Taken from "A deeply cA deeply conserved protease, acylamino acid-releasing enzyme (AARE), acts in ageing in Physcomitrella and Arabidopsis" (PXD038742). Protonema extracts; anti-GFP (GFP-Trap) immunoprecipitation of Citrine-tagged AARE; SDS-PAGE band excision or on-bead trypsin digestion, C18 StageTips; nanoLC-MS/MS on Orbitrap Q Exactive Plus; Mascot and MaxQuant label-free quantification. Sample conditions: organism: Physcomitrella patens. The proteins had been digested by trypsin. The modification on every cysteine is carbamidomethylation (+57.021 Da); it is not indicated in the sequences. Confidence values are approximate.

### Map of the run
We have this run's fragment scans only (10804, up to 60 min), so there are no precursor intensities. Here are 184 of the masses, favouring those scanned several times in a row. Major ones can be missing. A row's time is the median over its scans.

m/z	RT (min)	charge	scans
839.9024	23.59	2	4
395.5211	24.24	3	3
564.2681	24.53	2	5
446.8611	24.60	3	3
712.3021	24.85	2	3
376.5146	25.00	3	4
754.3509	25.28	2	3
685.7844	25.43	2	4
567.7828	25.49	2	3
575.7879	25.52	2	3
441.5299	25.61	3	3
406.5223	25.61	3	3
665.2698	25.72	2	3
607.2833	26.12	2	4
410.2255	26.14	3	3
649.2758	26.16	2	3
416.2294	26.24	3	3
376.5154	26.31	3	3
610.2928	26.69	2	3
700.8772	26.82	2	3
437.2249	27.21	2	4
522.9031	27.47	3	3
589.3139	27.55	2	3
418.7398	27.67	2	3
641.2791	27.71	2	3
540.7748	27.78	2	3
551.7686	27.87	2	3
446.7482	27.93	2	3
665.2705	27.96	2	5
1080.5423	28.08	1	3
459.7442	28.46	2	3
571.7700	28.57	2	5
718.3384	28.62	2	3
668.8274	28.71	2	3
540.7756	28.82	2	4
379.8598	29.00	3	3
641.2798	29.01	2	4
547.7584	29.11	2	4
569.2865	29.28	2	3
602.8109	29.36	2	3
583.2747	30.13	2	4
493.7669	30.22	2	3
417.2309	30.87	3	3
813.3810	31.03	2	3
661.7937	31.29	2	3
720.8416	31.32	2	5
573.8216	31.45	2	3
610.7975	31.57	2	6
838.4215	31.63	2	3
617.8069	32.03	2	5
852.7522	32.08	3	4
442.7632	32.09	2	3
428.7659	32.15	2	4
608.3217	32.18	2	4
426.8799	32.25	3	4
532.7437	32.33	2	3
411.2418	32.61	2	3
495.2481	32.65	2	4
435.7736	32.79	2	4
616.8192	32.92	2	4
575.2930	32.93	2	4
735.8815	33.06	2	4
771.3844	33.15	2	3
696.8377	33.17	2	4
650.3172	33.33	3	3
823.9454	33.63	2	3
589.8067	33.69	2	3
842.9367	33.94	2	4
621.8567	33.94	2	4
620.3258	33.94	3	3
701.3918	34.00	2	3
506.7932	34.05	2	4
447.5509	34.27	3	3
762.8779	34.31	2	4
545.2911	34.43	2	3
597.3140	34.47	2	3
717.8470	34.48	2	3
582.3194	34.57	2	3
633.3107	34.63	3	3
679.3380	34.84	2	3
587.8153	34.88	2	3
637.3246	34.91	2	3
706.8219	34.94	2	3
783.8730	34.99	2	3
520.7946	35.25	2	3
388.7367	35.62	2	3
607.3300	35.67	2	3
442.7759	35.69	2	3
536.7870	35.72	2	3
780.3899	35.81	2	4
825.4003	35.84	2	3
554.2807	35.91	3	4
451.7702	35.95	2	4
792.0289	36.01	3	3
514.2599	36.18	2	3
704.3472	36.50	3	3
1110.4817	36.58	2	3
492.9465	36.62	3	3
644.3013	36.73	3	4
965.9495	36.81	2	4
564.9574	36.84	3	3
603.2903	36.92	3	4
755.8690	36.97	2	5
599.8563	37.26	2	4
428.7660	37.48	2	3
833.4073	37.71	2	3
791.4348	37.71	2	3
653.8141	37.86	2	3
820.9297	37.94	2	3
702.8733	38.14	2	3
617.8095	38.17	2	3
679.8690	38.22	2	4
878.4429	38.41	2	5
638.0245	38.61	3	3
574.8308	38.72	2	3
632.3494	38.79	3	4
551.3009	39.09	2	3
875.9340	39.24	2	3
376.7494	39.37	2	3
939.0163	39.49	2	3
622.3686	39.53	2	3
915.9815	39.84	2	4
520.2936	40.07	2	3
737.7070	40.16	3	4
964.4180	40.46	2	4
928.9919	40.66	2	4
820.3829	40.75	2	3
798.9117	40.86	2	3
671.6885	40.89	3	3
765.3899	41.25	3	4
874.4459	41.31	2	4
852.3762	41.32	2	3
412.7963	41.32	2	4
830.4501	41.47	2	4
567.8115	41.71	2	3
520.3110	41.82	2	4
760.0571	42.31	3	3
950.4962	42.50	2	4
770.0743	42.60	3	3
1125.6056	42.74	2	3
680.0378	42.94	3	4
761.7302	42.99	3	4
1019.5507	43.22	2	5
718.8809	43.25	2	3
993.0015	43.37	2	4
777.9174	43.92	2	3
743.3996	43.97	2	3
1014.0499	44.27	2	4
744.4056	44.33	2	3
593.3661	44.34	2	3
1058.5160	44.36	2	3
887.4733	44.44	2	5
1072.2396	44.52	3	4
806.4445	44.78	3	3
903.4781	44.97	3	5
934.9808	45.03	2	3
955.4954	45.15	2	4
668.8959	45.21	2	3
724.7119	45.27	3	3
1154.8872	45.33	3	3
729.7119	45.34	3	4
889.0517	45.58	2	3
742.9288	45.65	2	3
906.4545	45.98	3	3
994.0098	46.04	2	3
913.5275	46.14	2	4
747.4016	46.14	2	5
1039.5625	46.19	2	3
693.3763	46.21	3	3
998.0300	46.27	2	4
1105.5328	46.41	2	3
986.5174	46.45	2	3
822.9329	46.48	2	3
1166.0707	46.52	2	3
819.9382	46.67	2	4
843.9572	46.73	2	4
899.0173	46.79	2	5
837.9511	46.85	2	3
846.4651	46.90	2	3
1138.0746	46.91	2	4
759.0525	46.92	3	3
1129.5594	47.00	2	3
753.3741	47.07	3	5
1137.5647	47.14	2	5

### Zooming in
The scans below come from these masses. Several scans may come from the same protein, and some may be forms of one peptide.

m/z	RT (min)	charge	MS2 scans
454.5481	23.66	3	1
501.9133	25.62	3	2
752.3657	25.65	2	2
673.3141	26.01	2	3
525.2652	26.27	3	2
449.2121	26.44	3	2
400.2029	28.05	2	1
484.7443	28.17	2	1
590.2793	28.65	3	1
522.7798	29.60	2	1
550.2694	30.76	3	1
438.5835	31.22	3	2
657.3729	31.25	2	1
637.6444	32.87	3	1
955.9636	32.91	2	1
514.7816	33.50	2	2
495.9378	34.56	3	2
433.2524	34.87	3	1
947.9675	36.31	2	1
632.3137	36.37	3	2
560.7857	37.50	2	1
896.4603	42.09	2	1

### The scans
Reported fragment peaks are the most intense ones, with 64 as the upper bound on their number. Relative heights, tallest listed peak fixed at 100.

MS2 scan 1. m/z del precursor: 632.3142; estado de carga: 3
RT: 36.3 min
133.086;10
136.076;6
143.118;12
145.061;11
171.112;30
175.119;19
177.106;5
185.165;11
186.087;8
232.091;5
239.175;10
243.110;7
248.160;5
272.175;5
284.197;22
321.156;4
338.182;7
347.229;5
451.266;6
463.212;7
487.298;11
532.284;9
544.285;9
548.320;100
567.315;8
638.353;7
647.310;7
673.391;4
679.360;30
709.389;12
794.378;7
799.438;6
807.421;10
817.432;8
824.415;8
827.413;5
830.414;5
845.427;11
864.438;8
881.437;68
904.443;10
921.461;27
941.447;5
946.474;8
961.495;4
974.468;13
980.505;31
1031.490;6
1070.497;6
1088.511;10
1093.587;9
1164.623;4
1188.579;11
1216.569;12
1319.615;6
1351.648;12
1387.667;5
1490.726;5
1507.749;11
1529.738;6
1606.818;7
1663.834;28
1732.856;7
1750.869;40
Interpretation: SGSGVRPGFEGGQMPLYR (0.99)
From: Large ribosomal subunit protein uL15/eL18 domain-containing protein (LOC112285823, A0A2K1K7V4, Physcomitrium patens)
Marked peaks: 136.08 = Y immonium, 145.06 = b2, 175.12 = y1, 186.09 = int GQ, 232.09 = b3, 243.11 = int GGQ, 321.16 = y2-NH3, 338.18 = y2, 451.27 = y3, 544.29 = b6, 548.32 = y4, 679.36 = y5, 807.42 = y6, 817.43 = a9, 827.41 = b9-H2O, 845.43 = b9, 864.44 = y7, 904.44 = y17++, 921.46 = y8, 946.47 = a10, 974.47 = b10, 1031.49 = b11, 1070.50 = b12-H2O, 1088.51 = b12, 1188.58 = a13, 1216.57 = b13, 1351.65 = y12, 1490.73 = y13-NH3, 1507.75 = y13, 1606.82 = y14, 1663.83 = y15, 1732.86 = y16-H2O, 1750.87 = y16
Looks chimeric with: VALVGDAAGYVTK (2+, m/z 632.35): 171.11 = b2, 248.16 = y2, 284.20 = b3, 347.23 = y3, 567.32 = y5, 638.35 = y6, 709.39 = y7, 824.42 = y8, 881.44 = y9, 980.51 = y10, 1093.59 = y11, 1164.62 = y12

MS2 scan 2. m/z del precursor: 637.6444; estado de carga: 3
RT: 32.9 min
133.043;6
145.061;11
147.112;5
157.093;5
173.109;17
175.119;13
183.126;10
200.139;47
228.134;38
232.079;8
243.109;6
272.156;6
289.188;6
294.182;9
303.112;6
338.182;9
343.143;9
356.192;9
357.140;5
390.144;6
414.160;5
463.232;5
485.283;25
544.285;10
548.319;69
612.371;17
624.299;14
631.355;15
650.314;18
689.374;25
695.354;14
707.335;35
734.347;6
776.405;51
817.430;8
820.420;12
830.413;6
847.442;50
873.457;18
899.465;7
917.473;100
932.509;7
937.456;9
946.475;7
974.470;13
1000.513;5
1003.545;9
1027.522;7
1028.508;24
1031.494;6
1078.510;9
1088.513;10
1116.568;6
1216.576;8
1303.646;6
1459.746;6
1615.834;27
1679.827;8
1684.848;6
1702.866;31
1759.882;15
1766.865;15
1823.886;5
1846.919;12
Against scan 1, this peptide measures about 15.99 Da heavier. Shared peaks include scan 1's b6, b10, b11, b12, b13, y1, y2 and y4. Moved by the same mass: that scan's y5 to 695.35, y8 to 937.46, y15 to 1679.83, y16 to 1766.87.
Interpretation: SGSGVRPGFEGGQM(ox)PLYR (0.99)
From: Large ribosomal subunit protein uL15/eL18 domain-containing protein (LOC112285823, A0A2K1K7V4, Physcomitrium patens)
Marked peaks: 145.06 = b2, 175.12 = y1, 243.11 = int GGQ, 338.18 = y2, 390.14 = int GGQM(ox), 544.29 = b6, 548.32 = y4, 631.36 = y5-CH4SO, 695.35 = y5, 873.46 = y8-CH4SO, 937.46 = y8, 946.48 = a10, 974.47 = b10, 1031.49 = b11, 1088.51 = b12, 1216.58 = b13, 1303.65 = y12-CH4SO, 1459.75 = y13-CH4SO, 1615.83 = y15-CH4SO, 1679.83 = y15, 1702.87 = y16-CH4SO, 1759.88 = y17-CH4SO, 1766.87 = y16, 1823.89 = y17

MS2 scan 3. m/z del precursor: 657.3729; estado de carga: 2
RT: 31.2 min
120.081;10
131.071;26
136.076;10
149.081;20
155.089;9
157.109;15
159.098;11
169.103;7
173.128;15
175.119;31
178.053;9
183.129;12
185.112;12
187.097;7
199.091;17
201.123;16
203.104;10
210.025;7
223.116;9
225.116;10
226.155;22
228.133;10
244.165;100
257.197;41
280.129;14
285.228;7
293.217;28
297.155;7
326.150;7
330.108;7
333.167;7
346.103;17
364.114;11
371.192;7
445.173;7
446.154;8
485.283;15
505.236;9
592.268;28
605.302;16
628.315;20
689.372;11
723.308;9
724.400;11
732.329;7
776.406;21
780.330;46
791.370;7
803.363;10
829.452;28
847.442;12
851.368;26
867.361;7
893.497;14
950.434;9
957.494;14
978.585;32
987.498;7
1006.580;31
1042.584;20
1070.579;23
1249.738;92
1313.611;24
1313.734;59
Interpretation: LRGIAGGM(ox)GAGLPK (0.60) or anything else (0.40)
From: Large ribosomal subunit protein uL15/eL18 domain-containing protein (LOC112285823, A0A2K1K7V4, Physcomitrium patens), if the peptide is right
Marked peaks: 226.16 = y2-H2O, 244.17 = y2, 689.37 = y7, 893.50 = b11-CH4SO, 957.49 = b11, 1006.58 = b12-CH4SO, 1042.58 = a12, 1070.58 = b12, 1313.73 = p

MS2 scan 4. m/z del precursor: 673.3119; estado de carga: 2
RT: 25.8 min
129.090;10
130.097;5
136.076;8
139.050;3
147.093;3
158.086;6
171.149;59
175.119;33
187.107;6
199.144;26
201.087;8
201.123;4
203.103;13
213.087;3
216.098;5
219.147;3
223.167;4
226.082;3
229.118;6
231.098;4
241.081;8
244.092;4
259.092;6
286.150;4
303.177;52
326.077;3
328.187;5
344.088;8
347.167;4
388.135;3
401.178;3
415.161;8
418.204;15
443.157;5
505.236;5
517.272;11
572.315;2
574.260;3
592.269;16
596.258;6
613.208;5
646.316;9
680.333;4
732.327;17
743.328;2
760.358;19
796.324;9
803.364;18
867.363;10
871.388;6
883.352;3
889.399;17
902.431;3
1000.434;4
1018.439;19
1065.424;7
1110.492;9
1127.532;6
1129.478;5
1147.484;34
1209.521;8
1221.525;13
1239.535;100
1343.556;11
Interpretation: VVEEENEVDQR (0.90)
From: a variant or close relative of Large ribosomal subunit protein uL15/eL18 domain-containing protein (LOC112285823, A0A2K1K7V4, Physcomitrium patens)
Marked peaks: 171.15 = a2, 175.12 = y1, 199.14 = b2, 201.12 = int VE-CO, 216.10 = int EN-CO, 226.08 = int EN-H2O, 229.12 = int VE, 231.10 = int EE-CO, 241.08 = int EE-H2O, 244.09 = int EN, 259.09 = int EE, 286.15 = y2-NH3, 303.18 = y2, 328.19 = b3, 388.14 = int EEE, 401.18 = y3-NH3, 418.20 = y3, 517.27 = y4, 646.32 = y5, 743.33 = y6-NH3, 760.36 = y6, 871.39 = y7-H2O, 889.40 = y7, 1000.43 = y8-H2O, 1018.44 = y8, 1129.48 = y9-H2O, 1147.48 = y9

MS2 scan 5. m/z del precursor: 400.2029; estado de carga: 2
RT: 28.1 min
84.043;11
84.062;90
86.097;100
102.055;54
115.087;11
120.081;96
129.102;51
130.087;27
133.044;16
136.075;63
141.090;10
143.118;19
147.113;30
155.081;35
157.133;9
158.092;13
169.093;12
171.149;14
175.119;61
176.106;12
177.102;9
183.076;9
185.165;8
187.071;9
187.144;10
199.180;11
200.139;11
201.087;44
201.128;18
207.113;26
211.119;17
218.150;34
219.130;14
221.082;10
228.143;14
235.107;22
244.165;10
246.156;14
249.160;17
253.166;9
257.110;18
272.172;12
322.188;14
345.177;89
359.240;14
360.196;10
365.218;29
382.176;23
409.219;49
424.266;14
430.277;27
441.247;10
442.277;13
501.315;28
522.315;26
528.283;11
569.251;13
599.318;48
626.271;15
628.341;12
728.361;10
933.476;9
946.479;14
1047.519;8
Interpretation: AEAYFAK (0.99)
From: a variant or close relative of Large ribosomal subunit protein uL15/eL18 domain-containing protein (LOC112285823, A0A2K1K7V4, Physcomitrium patens)
Marked peaks: 84.04 = E-H2O immonium, 102.06 = E immonium, 120.08 = F immonium, 129.10 = y1-H2O, 130.09 = y1-NH3, 136.08 = Y immonium, 147.11 = y1, 183.08 = b2-H2O, 200.14 = y2-H2O, 201.09 = b2, 218.15 = y2, 365.22 = y3, 382.18 = int AYF, 528.28 = y4, 599.32 = y5, 728.36 = y6

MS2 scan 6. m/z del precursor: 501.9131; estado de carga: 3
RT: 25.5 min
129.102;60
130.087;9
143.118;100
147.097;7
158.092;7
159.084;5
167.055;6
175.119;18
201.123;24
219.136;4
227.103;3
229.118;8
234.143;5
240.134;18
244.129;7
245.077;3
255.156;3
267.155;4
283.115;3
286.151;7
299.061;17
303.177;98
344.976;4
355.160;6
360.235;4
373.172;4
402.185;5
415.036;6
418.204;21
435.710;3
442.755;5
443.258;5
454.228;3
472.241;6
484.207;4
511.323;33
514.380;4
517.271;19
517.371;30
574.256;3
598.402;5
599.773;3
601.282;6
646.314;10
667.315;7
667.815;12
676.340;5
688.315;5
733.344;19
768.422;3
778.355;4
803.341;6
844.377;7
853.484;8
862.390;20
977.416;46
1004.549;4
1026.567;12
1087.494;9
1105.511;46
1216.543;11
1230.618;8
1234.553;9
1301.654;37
Interpretation: AVVEKDESEVDQR (0.99)
From: Large ribosomal subunit protein uL15/eL18 domain-containing protein (LOC112285823, A0A2K1K7V4, Physcomitrium patens)
Marked peaks: 143.12 = a2, 158.09 = y1-NH3, 175.12 = y1, 201.12 = int VE-CO, 229.12 = int VE, 244.13 = int KD, 245.08 = int DE, 255.16 = b5-H2O++, 286.15 = y2-NH3, 303.18 = y2, 355.16 = int EKD-H2O, 373.17 = int EKD, 418.20 = y3, 472.24 = int VEKD, 517.27 = y4, 601.28 = b11++, 646.31 = y5, 667.32 = y11++, 733.34 = y6, 844.38 = y7-H2O, 862.39 = y7, 977.42 = y8, 1087.49 = y9-H2O, 1105.51 = y9, 1216.54 = y10-H2O, 1234.55 = y10

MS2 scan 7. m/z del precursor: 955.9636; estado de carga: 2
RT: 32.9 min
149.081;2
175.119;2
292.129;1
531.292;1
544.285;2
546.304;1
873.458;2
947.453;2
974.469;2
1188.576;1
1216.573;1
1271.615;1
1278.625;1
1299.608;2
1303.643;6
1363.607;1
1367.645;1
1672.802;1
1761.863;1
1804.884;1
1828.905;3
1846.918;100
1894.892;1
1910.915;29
Same neutral mass as scan 2, at another charge and at about the same time. Recurring here: that scan's b6, b10, b13 and y1.
Interpretation: SGSGVRPGFEGGQM(ox)PLYR (0.90)
From: Large ribosomal subunit protein uL15/eL18 domain-containing protein (LOC112285823, A0A2K1K7V4, Physcomitrium patens)
Marked peaks: 175.12 = y1, 531.29 = y4-NH3, 544.29 = b6, 873.46 = y8-CH4SO, 947.45 = p-NH3++, 974.47 = b10, 1188.58 = a13, 1216.57 = b13, 1299.61 = b14-CH4SO, 1303.64 = y12-CH4SO, 1363.61 = b14, 1367.65 = y12, 1672.80 = b17-CH4SO, 1910.92 = p

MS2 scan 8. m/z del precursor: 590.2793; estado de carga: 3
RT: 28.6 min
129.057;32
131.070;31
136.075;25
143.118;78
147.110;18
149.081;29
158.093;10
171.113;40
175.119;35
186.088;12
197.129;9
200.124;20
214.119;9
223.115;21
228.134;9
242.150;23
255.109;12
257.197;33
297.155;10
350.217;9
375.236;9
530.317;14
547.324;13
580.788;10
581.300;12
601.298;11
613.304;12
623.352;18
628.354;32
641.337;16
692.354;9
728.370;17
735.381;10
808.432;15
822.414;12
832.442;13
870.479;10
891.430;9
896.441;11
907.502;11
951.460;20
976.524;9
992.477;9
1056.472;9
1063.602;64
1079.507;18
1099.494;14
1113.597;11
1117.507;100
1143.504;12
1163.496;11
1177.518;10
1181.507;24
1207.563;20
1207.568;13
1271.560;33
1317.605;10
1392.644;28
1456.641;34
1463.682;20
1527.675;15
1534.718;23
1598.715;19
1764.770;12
Interpretation: GIAAGQGASCGFGM(ox)RGQK (0.90)
From: Large ribosomal subunit protein uL15/eL18 domain-containing protein (LOC112285823, A0A2K1K7V4, Physcomitrium patens)
Marked peaks: 143.12 = a2, 171.11 = b2, 242.15 = b3, 628.35 = y6-CH4SO, 692.35 = y6, 832.44 = y8-CH4SO, 896.44 = y8, 992.48 = y9-CH4SO, 1056.47 = y9, 1079.51 = y10-CH4SO, 1143.50 = y10, 1207.56 = y12-CH4SO, 1271.56 = y12, 1392.64 = y14-CH4SO, 1456.64 = y14, 1463.68 = y15-CH4SO, 1527.68 = y15, 1534.72 = y16-CH4SO, 1598.72 = y16

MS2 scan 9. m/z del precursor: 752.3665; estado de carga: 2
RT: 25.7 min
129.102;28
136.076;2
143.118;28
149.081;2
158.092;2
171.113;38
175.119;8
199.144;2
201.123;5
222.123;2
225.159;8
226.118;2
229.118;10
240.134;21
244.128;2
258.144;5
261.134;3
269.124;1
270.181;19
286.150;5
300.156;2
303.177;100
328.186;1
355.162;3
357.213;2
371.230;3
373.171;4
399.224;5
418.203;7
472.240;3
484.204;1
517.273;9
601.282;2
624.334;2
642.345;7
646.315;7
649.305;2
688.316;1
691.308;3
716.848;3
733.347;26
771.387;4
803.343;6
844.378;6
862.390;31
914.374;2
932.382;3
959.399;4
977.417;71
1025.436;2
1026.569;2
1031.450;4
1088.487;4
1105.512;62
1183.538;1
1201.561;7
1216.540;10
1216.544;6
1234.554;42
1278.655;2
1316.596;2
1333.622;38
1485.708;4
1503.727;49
Same neutral mass as scan 6, at another charge and at about the same time. Recurring here: scan 6's y3, y4, y5, y6, y7, y8, y9 and y10.
Interpretation: AVVEKDESEVDQR (0.99)
From: Large ribosomal subunit protein uL15/eL18 domain-containing protein (LOC112285823, A0A2K1K7V4, Physcomitrium patens)
Marked peaks: 143.12 = a2, 158.09 = y1-NH3, 171.11 = b2, 175.12 = y1, 199.14 = int VV, 201.12 = int VE-CO, 229.12 = int VE, 240.13 = int EK-H2O, 244.13 = int KD, 258.14 = int EK, 270.18 = b3, 286.15 = y2-NH3, 303.18 = y2, 328.19 = int VVE, 355.16 = int EKD-H2O, 357.21 = int VEK, 371.23 = a4, 373.17 = int EKD, 399.22 = b4, 418.20 = y3, 472.24 = int VEKD, 517.27 = y4, 601.28 = b11++, 624.33 = b6-H2O, 642.35 = b6, 646.32 = y5, 716.85 = y12++, 733.35 = y6, 771.39 = b7, 844.38 = y7-H2O, 862.39 = y7, 959.40 = y8-H2O, 977.42 = y8, 1088.49 = y9-NH3, 1105.51 = y9, 1183.54 = b11-H2O, 1201.56 = b11, 1216.54 = y10-H2O, 1234.55 = y10, 1316.60 = y11-NH3, 1333.62 = y11, 1503.73 = p

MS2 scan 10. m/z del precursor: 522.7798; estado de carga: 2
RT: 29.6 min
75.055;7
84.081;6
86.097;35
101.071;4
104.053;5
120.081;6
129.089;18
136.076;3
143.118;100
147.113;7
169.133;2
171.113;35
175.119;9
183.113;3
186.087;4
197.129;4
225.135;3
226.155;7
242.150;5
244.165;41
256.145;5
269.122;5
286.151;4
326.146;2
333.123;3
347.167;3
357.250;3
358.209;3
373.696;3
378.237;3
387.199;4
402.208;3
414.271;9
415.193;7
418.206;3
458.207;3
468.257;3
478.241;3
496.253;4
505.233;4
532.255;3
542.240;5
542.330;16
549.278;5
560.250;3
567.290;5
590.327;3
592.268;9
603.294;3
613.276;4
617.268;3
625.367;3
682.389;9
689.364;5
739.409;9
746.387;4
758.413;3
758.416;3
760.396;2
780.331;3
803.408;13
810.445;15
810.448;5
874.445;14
Interpretation: GIAGGM(ox)GAGLPK (0.99)
From: Large ribosomal subunit protein uL15/eL18 domain-containing protein (LOC112285823, A0A2K1K7V4, Physcomitrium patens)
Marked peaks: 84.08 = K-NH3 immonium, 86.10 = L/I immonium, 104.05 = M immonium, 143.12 = a2, 147.11 = y1, 171.11 = b2, 186.09 = int AGG, 226.16 = y2-H2O, 242.15 = b3, 244.17 = y2, 333.12 = int AGGM(ox), 357.25 = y3, 373.70 = y8++, 402.21 = y9++, 414.27 = y4, 496.25 = b7-CH4SO, 532.26 = a7, 542.24 = b7-H2O, 542.33 = y6, 560.25 = b7, 567.29 = b8-CH4SO, 613.28 = b8-H2O, 625.37 = y7-CH4SO, 682.39 = y8-CH4SO, 689.36 = y7, 739.41 = y9-CH4SO, 746.39 = y8, 803.41 = y9, 810.45 = y10-CH4SO, 874.45 = y10

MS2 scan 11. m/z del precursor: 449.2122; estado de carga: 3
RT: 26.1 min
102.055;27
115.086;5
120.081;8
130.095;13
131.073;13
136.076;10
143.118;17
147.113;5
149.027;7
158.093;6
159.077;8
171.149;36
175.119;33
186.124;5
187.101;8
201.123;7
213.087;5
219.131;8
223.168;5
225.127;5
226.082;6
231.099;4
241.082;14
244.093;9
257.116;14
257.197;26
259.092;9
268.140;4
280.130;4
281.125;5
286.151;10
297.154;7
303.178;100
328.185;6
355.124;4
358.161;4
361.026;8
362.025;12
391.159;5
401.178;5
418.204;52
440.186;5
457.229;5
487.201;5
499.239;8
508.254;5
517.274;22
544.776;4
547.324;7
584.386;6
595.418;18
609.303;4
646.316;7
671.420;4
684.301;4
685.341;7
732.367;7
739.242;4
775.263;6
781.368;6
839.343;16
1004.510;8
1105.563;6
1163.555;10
Same neutral mass as scan 4, at another charge and at about the same time. Recurring here: that scan's b3, y1, y2, y3, y4 and y5.
Interpretation: VVEEENEVDQR (0.99)
From: a variant or close relative of Large ribosomal subunit protein uL15/eL18 domain-containing protein (LOC112285823, A0A2K1K7V4, Physcomitrium patens)
Marked peaks: 102.06 = E immonium, 158.09 = y1-NH3, 171.15 = a2, 175.12 = y1, 286.15 = y2-NH3, 303.18 = y2, 328.19 = b3, 358.16 = int VEE, 401.18 = y3-NH3, 418.20 = y3, 457.23 = b4, 487.20 = int VEEE, 517.27 = y4, 646.32 = y5

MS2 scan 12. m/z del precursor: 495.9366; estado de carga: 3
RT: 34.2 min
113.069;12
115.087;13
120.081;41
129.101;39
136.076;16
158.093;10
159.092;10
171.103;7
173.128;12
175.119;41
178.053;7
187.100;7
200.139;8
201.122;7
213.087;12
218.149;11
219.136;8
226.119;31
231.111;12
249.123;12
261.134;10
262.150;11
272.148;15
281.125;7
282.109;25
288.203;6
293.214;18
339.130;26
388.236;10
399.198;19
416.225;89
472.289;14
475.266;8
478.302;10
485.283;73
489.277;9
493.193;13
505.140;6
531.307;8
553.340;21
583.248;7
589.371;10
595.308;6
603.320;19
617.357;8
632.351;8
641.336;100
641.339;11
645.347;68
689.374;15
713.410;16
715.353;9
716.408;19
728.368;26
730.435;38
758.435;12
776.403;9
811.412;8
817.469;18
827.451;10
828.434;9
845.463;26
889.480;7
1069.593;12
Interpretation: FRLNNLSPQPGSR (0.99)
From: Large ribosomal subunit protein uL15/eL18 domain-containing protein (LOC112285823, A0A2K1K7V4, Physcomitrium patens)
Marked peaks: 120.08 = F immonium, 158.09 = y1-NH3, 175.12 = y1, 262.15 = y2, 399.20 = y4-NH3, 416.23 = y4, 531.31 = b4, 641.34 = y6, 645.35 = b5, 728.37 = y7, 730.44 = a6, 758.44 = b6, 817.47 = a7, 827.45 = b7-H2O, 828.43 = b7-NH3, 845.46 = b7

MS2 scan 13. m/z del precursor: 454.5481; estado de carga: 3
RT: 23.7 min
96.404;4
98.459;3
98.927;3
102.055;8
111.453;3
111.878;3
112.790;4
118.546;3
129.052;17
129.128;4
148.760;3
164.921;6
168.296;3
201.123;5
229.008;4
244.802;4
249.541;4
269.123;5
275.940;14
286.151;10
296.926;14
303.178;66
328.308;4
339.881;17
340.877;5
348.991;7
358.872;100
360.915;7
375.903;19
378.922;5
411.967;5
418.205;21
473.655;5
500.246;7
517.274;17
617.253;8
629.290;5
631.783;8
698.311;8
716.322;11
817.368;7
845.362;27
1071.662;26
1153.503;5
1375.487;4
Interpretation: VERDESEVDQR (0.99)
From: a variant or close relative of Large ribosomal subunit protein uL15/eL18 domain-containing protein (LOC112285823, A0A2K1K7V4, Physcomitrium patens)
Marked peaks: 102.06 = E immonium, 201.12 = a2, 286.15 = y2-NH3, 303.18 = y2, 418.21 = y3, 500.25 = b4, 517.27 = y4, 629.29 = b5, 631.78 = y10++, 698.31 = b6-H2O, 716.32 = b6, 817.37 = a7, 845.36 = b7

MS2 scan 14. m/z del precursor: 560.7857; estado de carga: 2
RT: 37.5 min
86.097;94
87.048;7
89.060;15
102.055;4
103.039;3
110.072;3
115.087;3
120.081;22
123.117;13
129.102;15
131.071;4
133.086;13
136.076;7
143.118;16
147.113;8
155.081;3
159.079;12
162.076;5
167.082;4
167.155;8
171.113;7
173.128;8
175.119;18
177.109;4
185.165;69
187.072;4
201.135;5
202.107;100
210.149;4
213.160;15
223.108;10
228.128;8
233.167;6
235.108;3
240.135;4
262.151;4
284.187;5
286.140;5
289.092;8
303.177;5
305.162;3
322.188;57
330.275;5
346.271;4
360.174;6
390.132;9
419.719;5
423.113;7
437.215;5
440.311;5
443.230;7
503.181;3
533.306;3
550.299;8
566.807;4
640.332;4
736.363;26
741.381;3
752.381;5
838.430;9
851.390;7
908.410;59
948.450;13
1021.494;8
Interpretation: VLGDGELDFR (0.99)
From: a variant or close relative of Large ribosomal subunit protein uL15/eL18 domain-containing protein (LOC112285823, A0A2K1K7V4, Physcomitrium patens)
Marked peaks: 86.10 = L/I immonium, 102.06 = E immonium, 120.08 = F immonium, 143.12 = int LG-CO, 171.11 = int LG, 175.12 = y1, 185.17 = a2, 187.07 = int GE, 213.16 = b2, 286.14 = int LGD, 305.16 = y2-NH3, 322.19 = y2, 360.17 = y6-NH3++, 437.22 = y3, 550.30 = y4, 736.36 = y6, 851.39 = y7, 908.41 = y8, 1021.49 = y9

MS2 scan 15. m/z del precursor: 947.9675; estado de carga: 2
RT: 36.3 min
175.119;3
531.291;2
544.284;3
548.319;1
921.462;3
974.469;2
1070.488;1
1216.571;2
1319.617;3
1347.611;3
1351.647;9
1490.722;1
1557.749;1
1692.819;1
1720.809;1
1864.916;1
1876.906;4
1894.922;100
Same neutral mass as scan 1, at another charge and at about the same time. Shared peaks include scan 1's b6, b10, b13, y1, y4, y8 and y12.
Interpretation: SGSGVRPGFEGGQMPLYR (0.90)
From: Large ribosomal subunit protein uL15/eL18 domain-containing protein (LOC112285823, A0A2K1K7V4, Physcomitrium patens)
Marked peaks: 175.12 = y1, 531.29 = y4-NH3, 544.28 = b6, 548.32 = y4, 921.46 = y8, 974.47 = b10, 1216.57 = b13, 1319.62 = a14, 1347.61 = b14, 1351.65 = y12, 1490.72 = y13-NH3, 1557.75 = b16, 1692.82 = a17, 1720.81 = b17, 1894.92 = p

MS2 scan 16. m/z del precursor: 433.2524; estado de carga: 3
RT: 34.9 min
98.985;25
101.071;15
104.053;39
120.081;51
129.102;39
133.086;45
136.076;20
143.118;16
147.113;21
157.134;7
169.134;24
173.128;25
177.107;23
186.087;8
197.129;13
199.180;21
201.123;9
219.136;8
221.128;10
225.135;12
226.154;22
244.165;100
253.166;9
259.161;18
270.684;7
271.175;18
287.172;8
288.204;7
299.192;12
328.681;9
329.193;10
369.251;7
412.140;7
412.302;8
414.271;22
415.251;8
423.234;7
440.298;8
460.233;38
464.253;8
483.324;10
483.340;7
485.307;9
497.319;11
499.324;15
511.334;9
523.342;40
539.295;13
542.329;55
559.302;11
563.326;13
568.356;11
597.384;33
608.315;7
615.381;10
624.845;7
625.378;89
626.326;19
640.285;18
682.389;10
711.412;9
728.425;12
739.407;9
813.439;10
Compared with scan 10, this peptide measures about 253.19 Da heavier. Shared peaks include that scan's y1, y2, y4 and y6. Moved by the same mass: that scan's b7 to 813.44 (b9 here).
Interpretation: LRGIAGGMGAGLPK (0.99)
From: Large ribosomal subunit protein uL15/eL18 domain-containing protein (LOC112285823, A0A2K1K7V4, Physcomitrium patens)
Marked peaks: 104.05 = M immonium, 129.10 = y1-H2O, 147.11 = y1, 186.09 = int AGG, 226.15 = y2-H2O, 244.17 = y2, 253.17 = b2-NH3, 412.30 = a4, 414.27 = y4, 440.30 = b4, 483.34 = a5, 485.31 = y5, 511.33 = b5, 542.33 = y6, 568.36 = b6, 597.38 = a7, 625.38 = b7, 813.44 = b9

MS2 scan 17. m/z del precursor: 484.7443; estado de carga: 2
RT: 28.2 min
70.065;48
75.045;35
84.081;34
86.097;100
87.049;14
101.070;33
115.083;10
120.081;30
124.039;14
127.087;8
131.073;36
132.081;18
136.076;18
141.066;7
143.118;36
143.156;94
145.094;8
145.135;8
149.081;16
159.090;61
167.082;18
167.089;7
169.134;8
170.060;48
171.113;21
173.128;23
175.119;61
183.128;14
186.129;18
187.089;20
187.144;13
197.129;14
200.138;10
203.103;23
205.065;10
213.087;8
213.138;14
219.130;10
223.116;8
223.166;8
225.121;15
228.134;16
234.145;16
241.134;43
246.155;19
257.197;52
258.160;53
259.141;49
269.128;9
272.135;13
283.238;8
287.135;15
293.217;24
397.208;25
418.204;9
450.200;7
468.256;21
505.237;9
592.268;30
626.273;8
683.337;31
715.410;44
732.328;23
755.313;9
Interpretation: WVSAQYSK (0.90)
From: a variant or close relative of Large ribosomal subunit protein uL15/eL18 domain-containing protein (LOC112285823, A0A2K1K7V4, Physcomitrium patens)
Marked peaks: 84.08 = K-NH3 immonium, 101.07 = Q immonium, 136.08 = Y immonium, 159.09 = W immonium, 234.15 = y2, 258.16 = a2, 397.21 = y3, 683.34 = y6

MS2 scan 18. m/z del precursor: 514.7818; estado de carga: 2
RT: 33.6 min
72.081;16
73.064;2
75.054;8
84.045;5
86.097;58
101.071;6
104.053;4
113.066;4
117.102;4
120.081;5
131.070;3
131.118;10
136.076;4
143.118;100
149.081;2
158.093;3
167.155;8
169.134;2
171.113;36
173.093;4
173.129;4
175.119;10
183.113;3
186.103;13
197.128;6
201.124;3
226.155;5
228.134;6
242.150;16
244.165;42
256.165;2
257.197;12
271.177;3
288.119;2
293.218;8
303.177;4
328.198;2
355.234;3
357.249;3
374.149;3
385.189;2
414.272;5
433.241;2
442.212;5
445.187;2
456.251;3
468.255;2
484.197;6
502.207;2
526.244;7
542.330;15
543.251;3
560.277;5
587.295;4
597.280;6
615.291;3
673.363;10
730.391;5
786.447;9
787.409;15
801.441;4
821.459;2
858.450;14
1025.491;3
Against scan 10, this peptide measures about 16.00 Da lighter. Shared peaks include that scan's b2, b3, y2, y3, y4 and y6. Moved by the same mass: scan 10's y7 to 673.36, y8 to 730.39, y9 to 787.41, y10 to 858.45.
Interpretation: GIAGGMGAGLPK (0.99)
From: Large ribosomal subunit protein uL15/eL18 domain-containing protein (LOC112285823, A0A2K1K7V4, Physcomitrium patens)
Marked peaks: 86.10 = L/I immonium, 104.05 = M immonium, 143.12 = a2, 171.11 = b2, 226.16 = y2-H2O, 242.15 = b3, 244.17 = y2, 357.25 = y3, 414.27 = y4, 526.24 = b7-H2O, 542.33 = y6, 587.30 = a8, 597.28 = b8-H2O, 615.29 = b8, 673.36 = y7, 730.39 = y8, 787.41 = y9, 858.45 = y10

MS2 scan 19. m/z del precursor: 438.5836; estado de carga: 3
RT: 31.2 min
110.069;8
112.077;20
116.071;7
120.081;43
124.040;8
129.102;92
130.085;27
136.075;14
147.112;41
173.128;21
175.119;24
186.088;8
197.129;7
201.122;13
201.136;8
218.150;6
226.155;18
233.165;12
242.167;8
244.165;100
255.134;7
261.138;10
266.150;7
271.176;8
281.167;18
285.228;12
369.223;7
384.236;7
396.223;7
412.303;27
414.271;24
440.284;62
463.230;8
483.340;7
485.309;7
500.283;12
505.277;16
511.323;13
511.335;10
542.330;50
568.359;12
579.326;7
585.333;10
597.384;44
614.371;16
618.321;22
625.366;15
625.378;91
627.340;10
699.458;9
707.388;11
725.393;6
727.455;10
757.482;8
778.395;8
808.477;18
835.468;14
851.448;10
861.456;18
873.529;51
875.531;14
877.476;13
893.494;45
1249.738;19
Against scan 16, this peptide measures about 15.99 Da heavier. Recurring here: scan 16's b5, b6, b7, y1, y2, y4, y5 and y6.
Interpretation: LRGIAGGM(ox)GAGLPK (0.99)
From: Large ribosomal subunit protein uL15/eL18 domain-containing protein (LOC112285823, A0A2K1K7V4, Physcomitrium patens)
Marked peaks: 129.10 = y1-H2O, 130.09 = y1-NH3, 147.11 = y1, 186.09 = int AGG, 226.16 = y2-H2O, 244.17 = y2, 414.27 = y4, 483.34 = a5, 485.31 = y5, 511.34 = b5, 542.33 = y6, 568.36 = b6, 597.38 = a7, 625.37 = y7-CH4SO, 625.38 = b7, 893.49 = b11-CH4SO

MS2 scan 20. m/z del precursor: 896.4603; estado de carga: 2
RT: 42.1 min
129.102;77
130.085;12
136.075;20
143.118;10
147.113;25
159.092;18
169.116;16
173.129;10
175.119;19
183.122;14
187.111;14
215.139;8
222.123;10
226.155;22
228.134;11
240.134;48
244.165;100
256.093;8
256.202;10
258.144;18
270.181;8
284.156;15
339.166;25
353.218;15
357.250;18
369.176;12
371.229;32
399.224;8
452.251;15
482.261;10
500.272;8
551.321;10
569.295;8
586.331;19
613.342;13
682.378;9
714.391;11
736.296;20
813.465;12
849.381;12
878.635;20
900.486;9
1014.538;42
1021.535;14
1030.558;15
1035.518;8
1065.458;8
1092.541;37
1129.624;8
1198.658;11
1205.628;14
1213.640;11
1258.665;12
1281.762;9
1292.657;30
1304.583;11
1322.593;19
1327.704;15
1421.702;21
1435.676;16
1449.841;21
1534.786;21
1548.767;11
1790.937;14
Interpretation: EKLESLGCEFEILPK (0.99)
From: a variant or close relative of Large ribosomal subunit protein uL15/eL18 domain-containing protein (LOC112285823, A0A2K1K7V4, Physcomitrium patens)
Marked peaks: 129.10 = y1-H2O, 130.09 = y1-NH3, 147.11 = y1, 226.16 = y2-H2O, 240.13 = b2-H2O, 244.17 = y2, 258.14 = b2, 353.22 = b3-H2O, 357.25 = y3, 371.23 = b3, 482.26 = b4-H2O, 500.27 = b4, 569.30 = b5-H2O, 682.38 = b6-H2O, 1035.52 = y8, 1092.54 = y9, 1205.63 = y10, 1292.66 = y11, 1304.58 = b11-H2O, 1322.59 = b11, 1421.70 = y12, 1435.68 = b12, 1534.79 = y13, 1548.77 = b13

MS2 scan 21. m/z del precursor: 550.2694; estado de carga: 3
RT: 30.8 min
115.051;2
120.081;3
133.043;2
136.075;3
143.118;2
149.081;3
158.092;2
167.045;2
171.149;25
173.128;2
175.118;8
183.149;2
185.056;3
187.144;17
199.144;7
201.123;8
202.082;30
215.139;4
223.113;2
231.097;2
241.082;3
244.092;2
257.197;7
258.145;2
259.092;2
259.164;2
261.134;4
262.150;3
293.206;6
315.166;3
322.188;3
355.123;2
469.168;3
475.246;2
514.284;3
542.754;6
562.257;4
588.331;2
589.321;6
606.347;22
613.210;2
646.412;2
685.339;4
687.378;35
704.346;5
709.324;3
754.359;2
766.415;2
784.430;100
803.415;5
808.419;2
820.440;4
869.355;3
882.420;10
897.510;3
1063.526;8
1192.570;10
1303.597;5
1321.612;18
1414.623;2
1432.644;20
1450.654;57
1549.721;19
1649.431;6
Compared with scan 11, this peptide measures about 303.17 Da heavier. The peaks in common include scan 11's y1. Shifted by that mass: that scan's y2 to 606.35 (y4 here), y4 to 820.44 (y6 here).
Interpretation: VVEEENEVDQRFR (0.99)
From: a variant or close relative of Large ribosomal subunit protein uL15/eL18 domain-containing protein (LOC112285823, A0A2K1K7V4, Physcomitrium patens)
Marked peaks: 120.08 = F immonium, 158.09 = y1-NH3, 171.15 = a2, 175.12 = y1, 199.14 = b2, 231.10 = int EE-CO, 241.08 = int EE-H2O, 244.09 = int EN, 259.09 = int EE, 322.19 = y2, 475.25 = y7++, 589.32 = y4-NH3, 606.35 = y4, 704.35 = y5-NH3, 803.42 = y6-NH3, 820.44 = y6, 1063.53 = y8, 1192.57 = y9, 1303.60 = y10-H2O, 1321.61 = y10, 1432.64 = y11-H2O, 1450.65 = y11, 1549.72 = y12

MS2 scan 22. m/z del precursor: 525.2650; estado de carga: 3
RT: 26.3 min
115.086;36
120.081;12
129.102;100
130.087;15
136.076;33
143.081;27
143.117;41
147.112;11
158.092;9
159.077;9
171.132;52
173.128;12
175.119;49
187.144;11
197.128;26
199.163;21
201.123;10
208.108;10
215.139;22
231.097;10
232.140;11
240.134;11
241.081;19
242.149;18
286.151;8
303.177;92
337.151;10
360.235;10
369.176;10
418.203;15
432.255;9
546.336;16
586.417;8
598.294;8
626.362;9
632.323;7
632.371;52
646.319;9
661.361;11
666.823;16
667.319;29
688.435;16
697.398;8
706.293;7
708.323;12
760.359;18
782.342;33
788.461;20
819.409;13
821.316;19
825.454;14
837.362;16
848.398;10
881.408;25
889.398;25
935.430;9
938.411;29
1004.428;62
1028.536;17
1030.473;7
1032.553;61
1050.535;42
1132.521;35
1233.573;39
Interpretation: AAVVTKDENEVDQR (0.99)
From: a variant or close relative of Large ribosomal subunit protein uL15/eL18 domain-containing protein (LOC112285823, A0A2K1K7V4, Physcomitrium patens)
Marked peaks: 115.09 = a2, 143.08 = b2, 158.09 = y1-NH3, 175.12 = y1, 242.15 = b3, 286.15 = y2-NH3, 303.18 = y2, 418.20 = y3, 646.32 = y5, 666.82 = y11++, 760.36 = y6, 889.40 = y7, 1004.43 = y8, 1132.52 = y9, 1233.57 = y10

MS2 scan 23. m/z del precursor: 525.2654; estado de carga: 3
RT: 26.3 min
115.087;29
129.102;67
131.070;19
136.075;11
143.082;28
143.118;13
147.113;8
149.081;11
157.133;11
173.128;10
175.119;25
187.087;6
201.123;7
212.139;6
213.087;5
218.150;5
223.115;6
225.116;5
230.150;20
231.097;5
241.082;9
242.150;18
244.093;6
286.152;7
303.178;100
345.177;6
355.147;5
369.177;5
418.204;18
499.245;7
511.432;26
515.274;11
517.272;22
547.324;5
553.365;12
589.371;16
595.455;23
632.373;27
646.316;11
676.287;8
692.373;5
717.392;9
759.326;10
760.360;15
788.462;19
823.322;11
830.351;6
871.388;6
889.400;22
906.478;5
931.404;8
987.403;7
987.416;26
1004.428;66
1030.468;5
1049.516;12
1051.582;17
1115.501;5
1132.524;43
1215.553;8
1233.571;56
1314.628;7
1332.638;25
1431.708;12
The same precursor as scan 22 and at about the same time. Shared peaks include that scan's y2, y3, y5, y6, y7, y8, y9 and y10.
Interpretation: AAVVTKDENEVDQR (0.99)
From: a variant or close relative of Large ribosomal subunit protein uL15/eL18 domain-containing protein (LOC112285823, A0A2K1K7V4, Physcomitrium patens)
Marked peaks: 115.09 = a2, 143.08 = b2, 173.13 = int VT-CO, 175.12 = y1, 201.12 = int VT, 212.14 = int TK-H2O, 230.15 = int TK, 242.15 = b3, 244.09 = int EN, 286.15 = y2-NH3, 303.18 = y2, 345.18 = int TKD, 418.20 = y3, 517.27 = y4, 646.32 = y5, 760.36 = y6, 871.39 = y7-H2O, 889.40 = y7, 987.40 = y8-NH3, 1004.43 = y8, 1115.50 = y9-NH3, 1132.52 = y9, 1215.55 = y10-H2O, 1233.57 = y10, 1314.63 = y11-H2O, 1332.64 = y11, 1431.71 = y12

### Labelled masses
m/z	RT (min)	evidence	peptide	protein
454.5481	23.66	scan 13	VERDESEVDQR	a variant or close relative of Large ribosomal subunit protein uL15/eL18 domain-containing protein (A0A2K1K7V4)
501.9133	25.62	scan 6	AVVEKDESEVDQR	Large ribosomal subunit protein uL15/eL18 domain-containing protein (A0A2K1K7V4)
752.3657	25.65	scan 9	AVVEKDESEVDQR	Large ribosomal subunit protein uL15/eL18 domain-containing protein (A0A2K1K7V4)
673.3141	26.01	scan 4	VVEEENEVDQR	a variant or close relative of Large ribosomal subunit protein uL15/eL18 domain-containing protein (A0A2K1K7V4)
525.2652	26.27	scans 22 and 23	AAVVTKDENEVDQR	a variant or close relative of Large ribosomal subunit protein uL15/eL18 domain-containing protein (A0A2K1K7V4)
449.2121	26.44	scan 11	VVEEENEVDQR	a variant or close relative of Large ribosomal subunit protein uL15/eL18 domain-containing protein (A0A2K1K7V4)
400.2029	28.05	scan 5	AEAYFAK	a variant or close relative of Large ribosomal subunit protein uL15/eL18 domain-containing protein (A0A2K1K7V4)
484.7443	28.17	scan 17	WVSAQYSK	a variant or close relative of Large ribosomal subunit protein uL15/eL18 domain-containing protein (A0A2K1K7V4)
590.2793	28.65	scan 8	GIAAGQGASCGFGM(ox)RGQK	Large ribosomal subunit protein uL15/eL18 domain-containing protein (A0A2K1K7V4)
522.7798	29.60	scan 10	GIAGGM(ox)GAGLPK	Large ribosomal subunit protein uL15/eL18 domain-containing protein (A0A2K1K7V4)
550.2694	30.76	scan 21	VVEEENEVDQRFR	a variant or close relative of Large ribosomal subunit protein uL15/eL18 domain-containing protein (A0A2K1K7V4)
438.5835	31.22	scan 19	LRGIAGGM(ox)GAGLPK	Large ribosomal subunit protein uL15/eL18 domain-containing protein (A0A2K1K7V4)
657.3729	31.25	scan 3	LRGIAGGM(ox)GAGLPK (uncertain)	Large ribosomal subunit protein uL15/eL18 domain-containing protein (A0A2K1K7V4), if the peptide is right
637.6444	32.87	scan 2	SGSGVRPGFEGGQM(ox)PLYR	Large ribosomal subunit protein uL15/eL18 domain-containing protein (A0A2K1K7V4)
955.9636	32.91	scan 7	SGSGVRPGFEGGQM(ox)PLYR	Large ribosomal subunit protein uL15/eL18 domain-containing protein (A0A2K1K7V4)
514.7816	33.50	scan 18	GIAGGMGAGLPK	Large ribosomal subunit protein uL15/eL18 domain-containing protein (A0A2K1K7V4)
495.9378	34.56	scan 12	FRLNNLSPQPGSR	Large ribosomal subunit protein uL15/eL18 domain-containing protein (A0A2K1K7V4)
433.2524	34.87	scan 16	LRGIAGGMGAGLPK	Large ribosomal subunit protein uL15/eL18 domain-containing protein (A0A2K1K7V4)
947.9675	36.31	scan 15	SGSGVRPGFEGGQMPLYR	Large ribosomal subunit protein uL15/eL18 domain-containing protein (A0A2K1K7V4)
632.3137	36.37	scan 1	SGSGVRPGFEGGQMPLYR	Large ribosomal subunit protein uL15/eL18 domain-containing protein (A0A2K1K7V4)
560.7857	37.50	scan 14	VLGDGELDFR	a variant or close relative of Large ribosomal subunit protein uL15/eL18 domain-containing protein (A0A2K1K7V4)
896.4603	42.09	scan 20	EKLESLGCEFEILPK	a variant or close relative of Large ribosomal subunit protein uL15/eL18 domain-containing protein (A0A2K1K7V4)

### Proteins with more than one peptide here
- Scans 1, 2, 4, 5, 6, 7, 8, 9, 10, 11, 12, 13, 14, 15, 16, 17, 18, 19, 20, 21, 22 and 23: 14 peptides of Large ribosomal subunit protein uL15/eL18 domain-containing protein (LOC112285823, A0A2K1K7V4, Physcomitrium patens) or of its close relatives. Scan 3 may belong here too.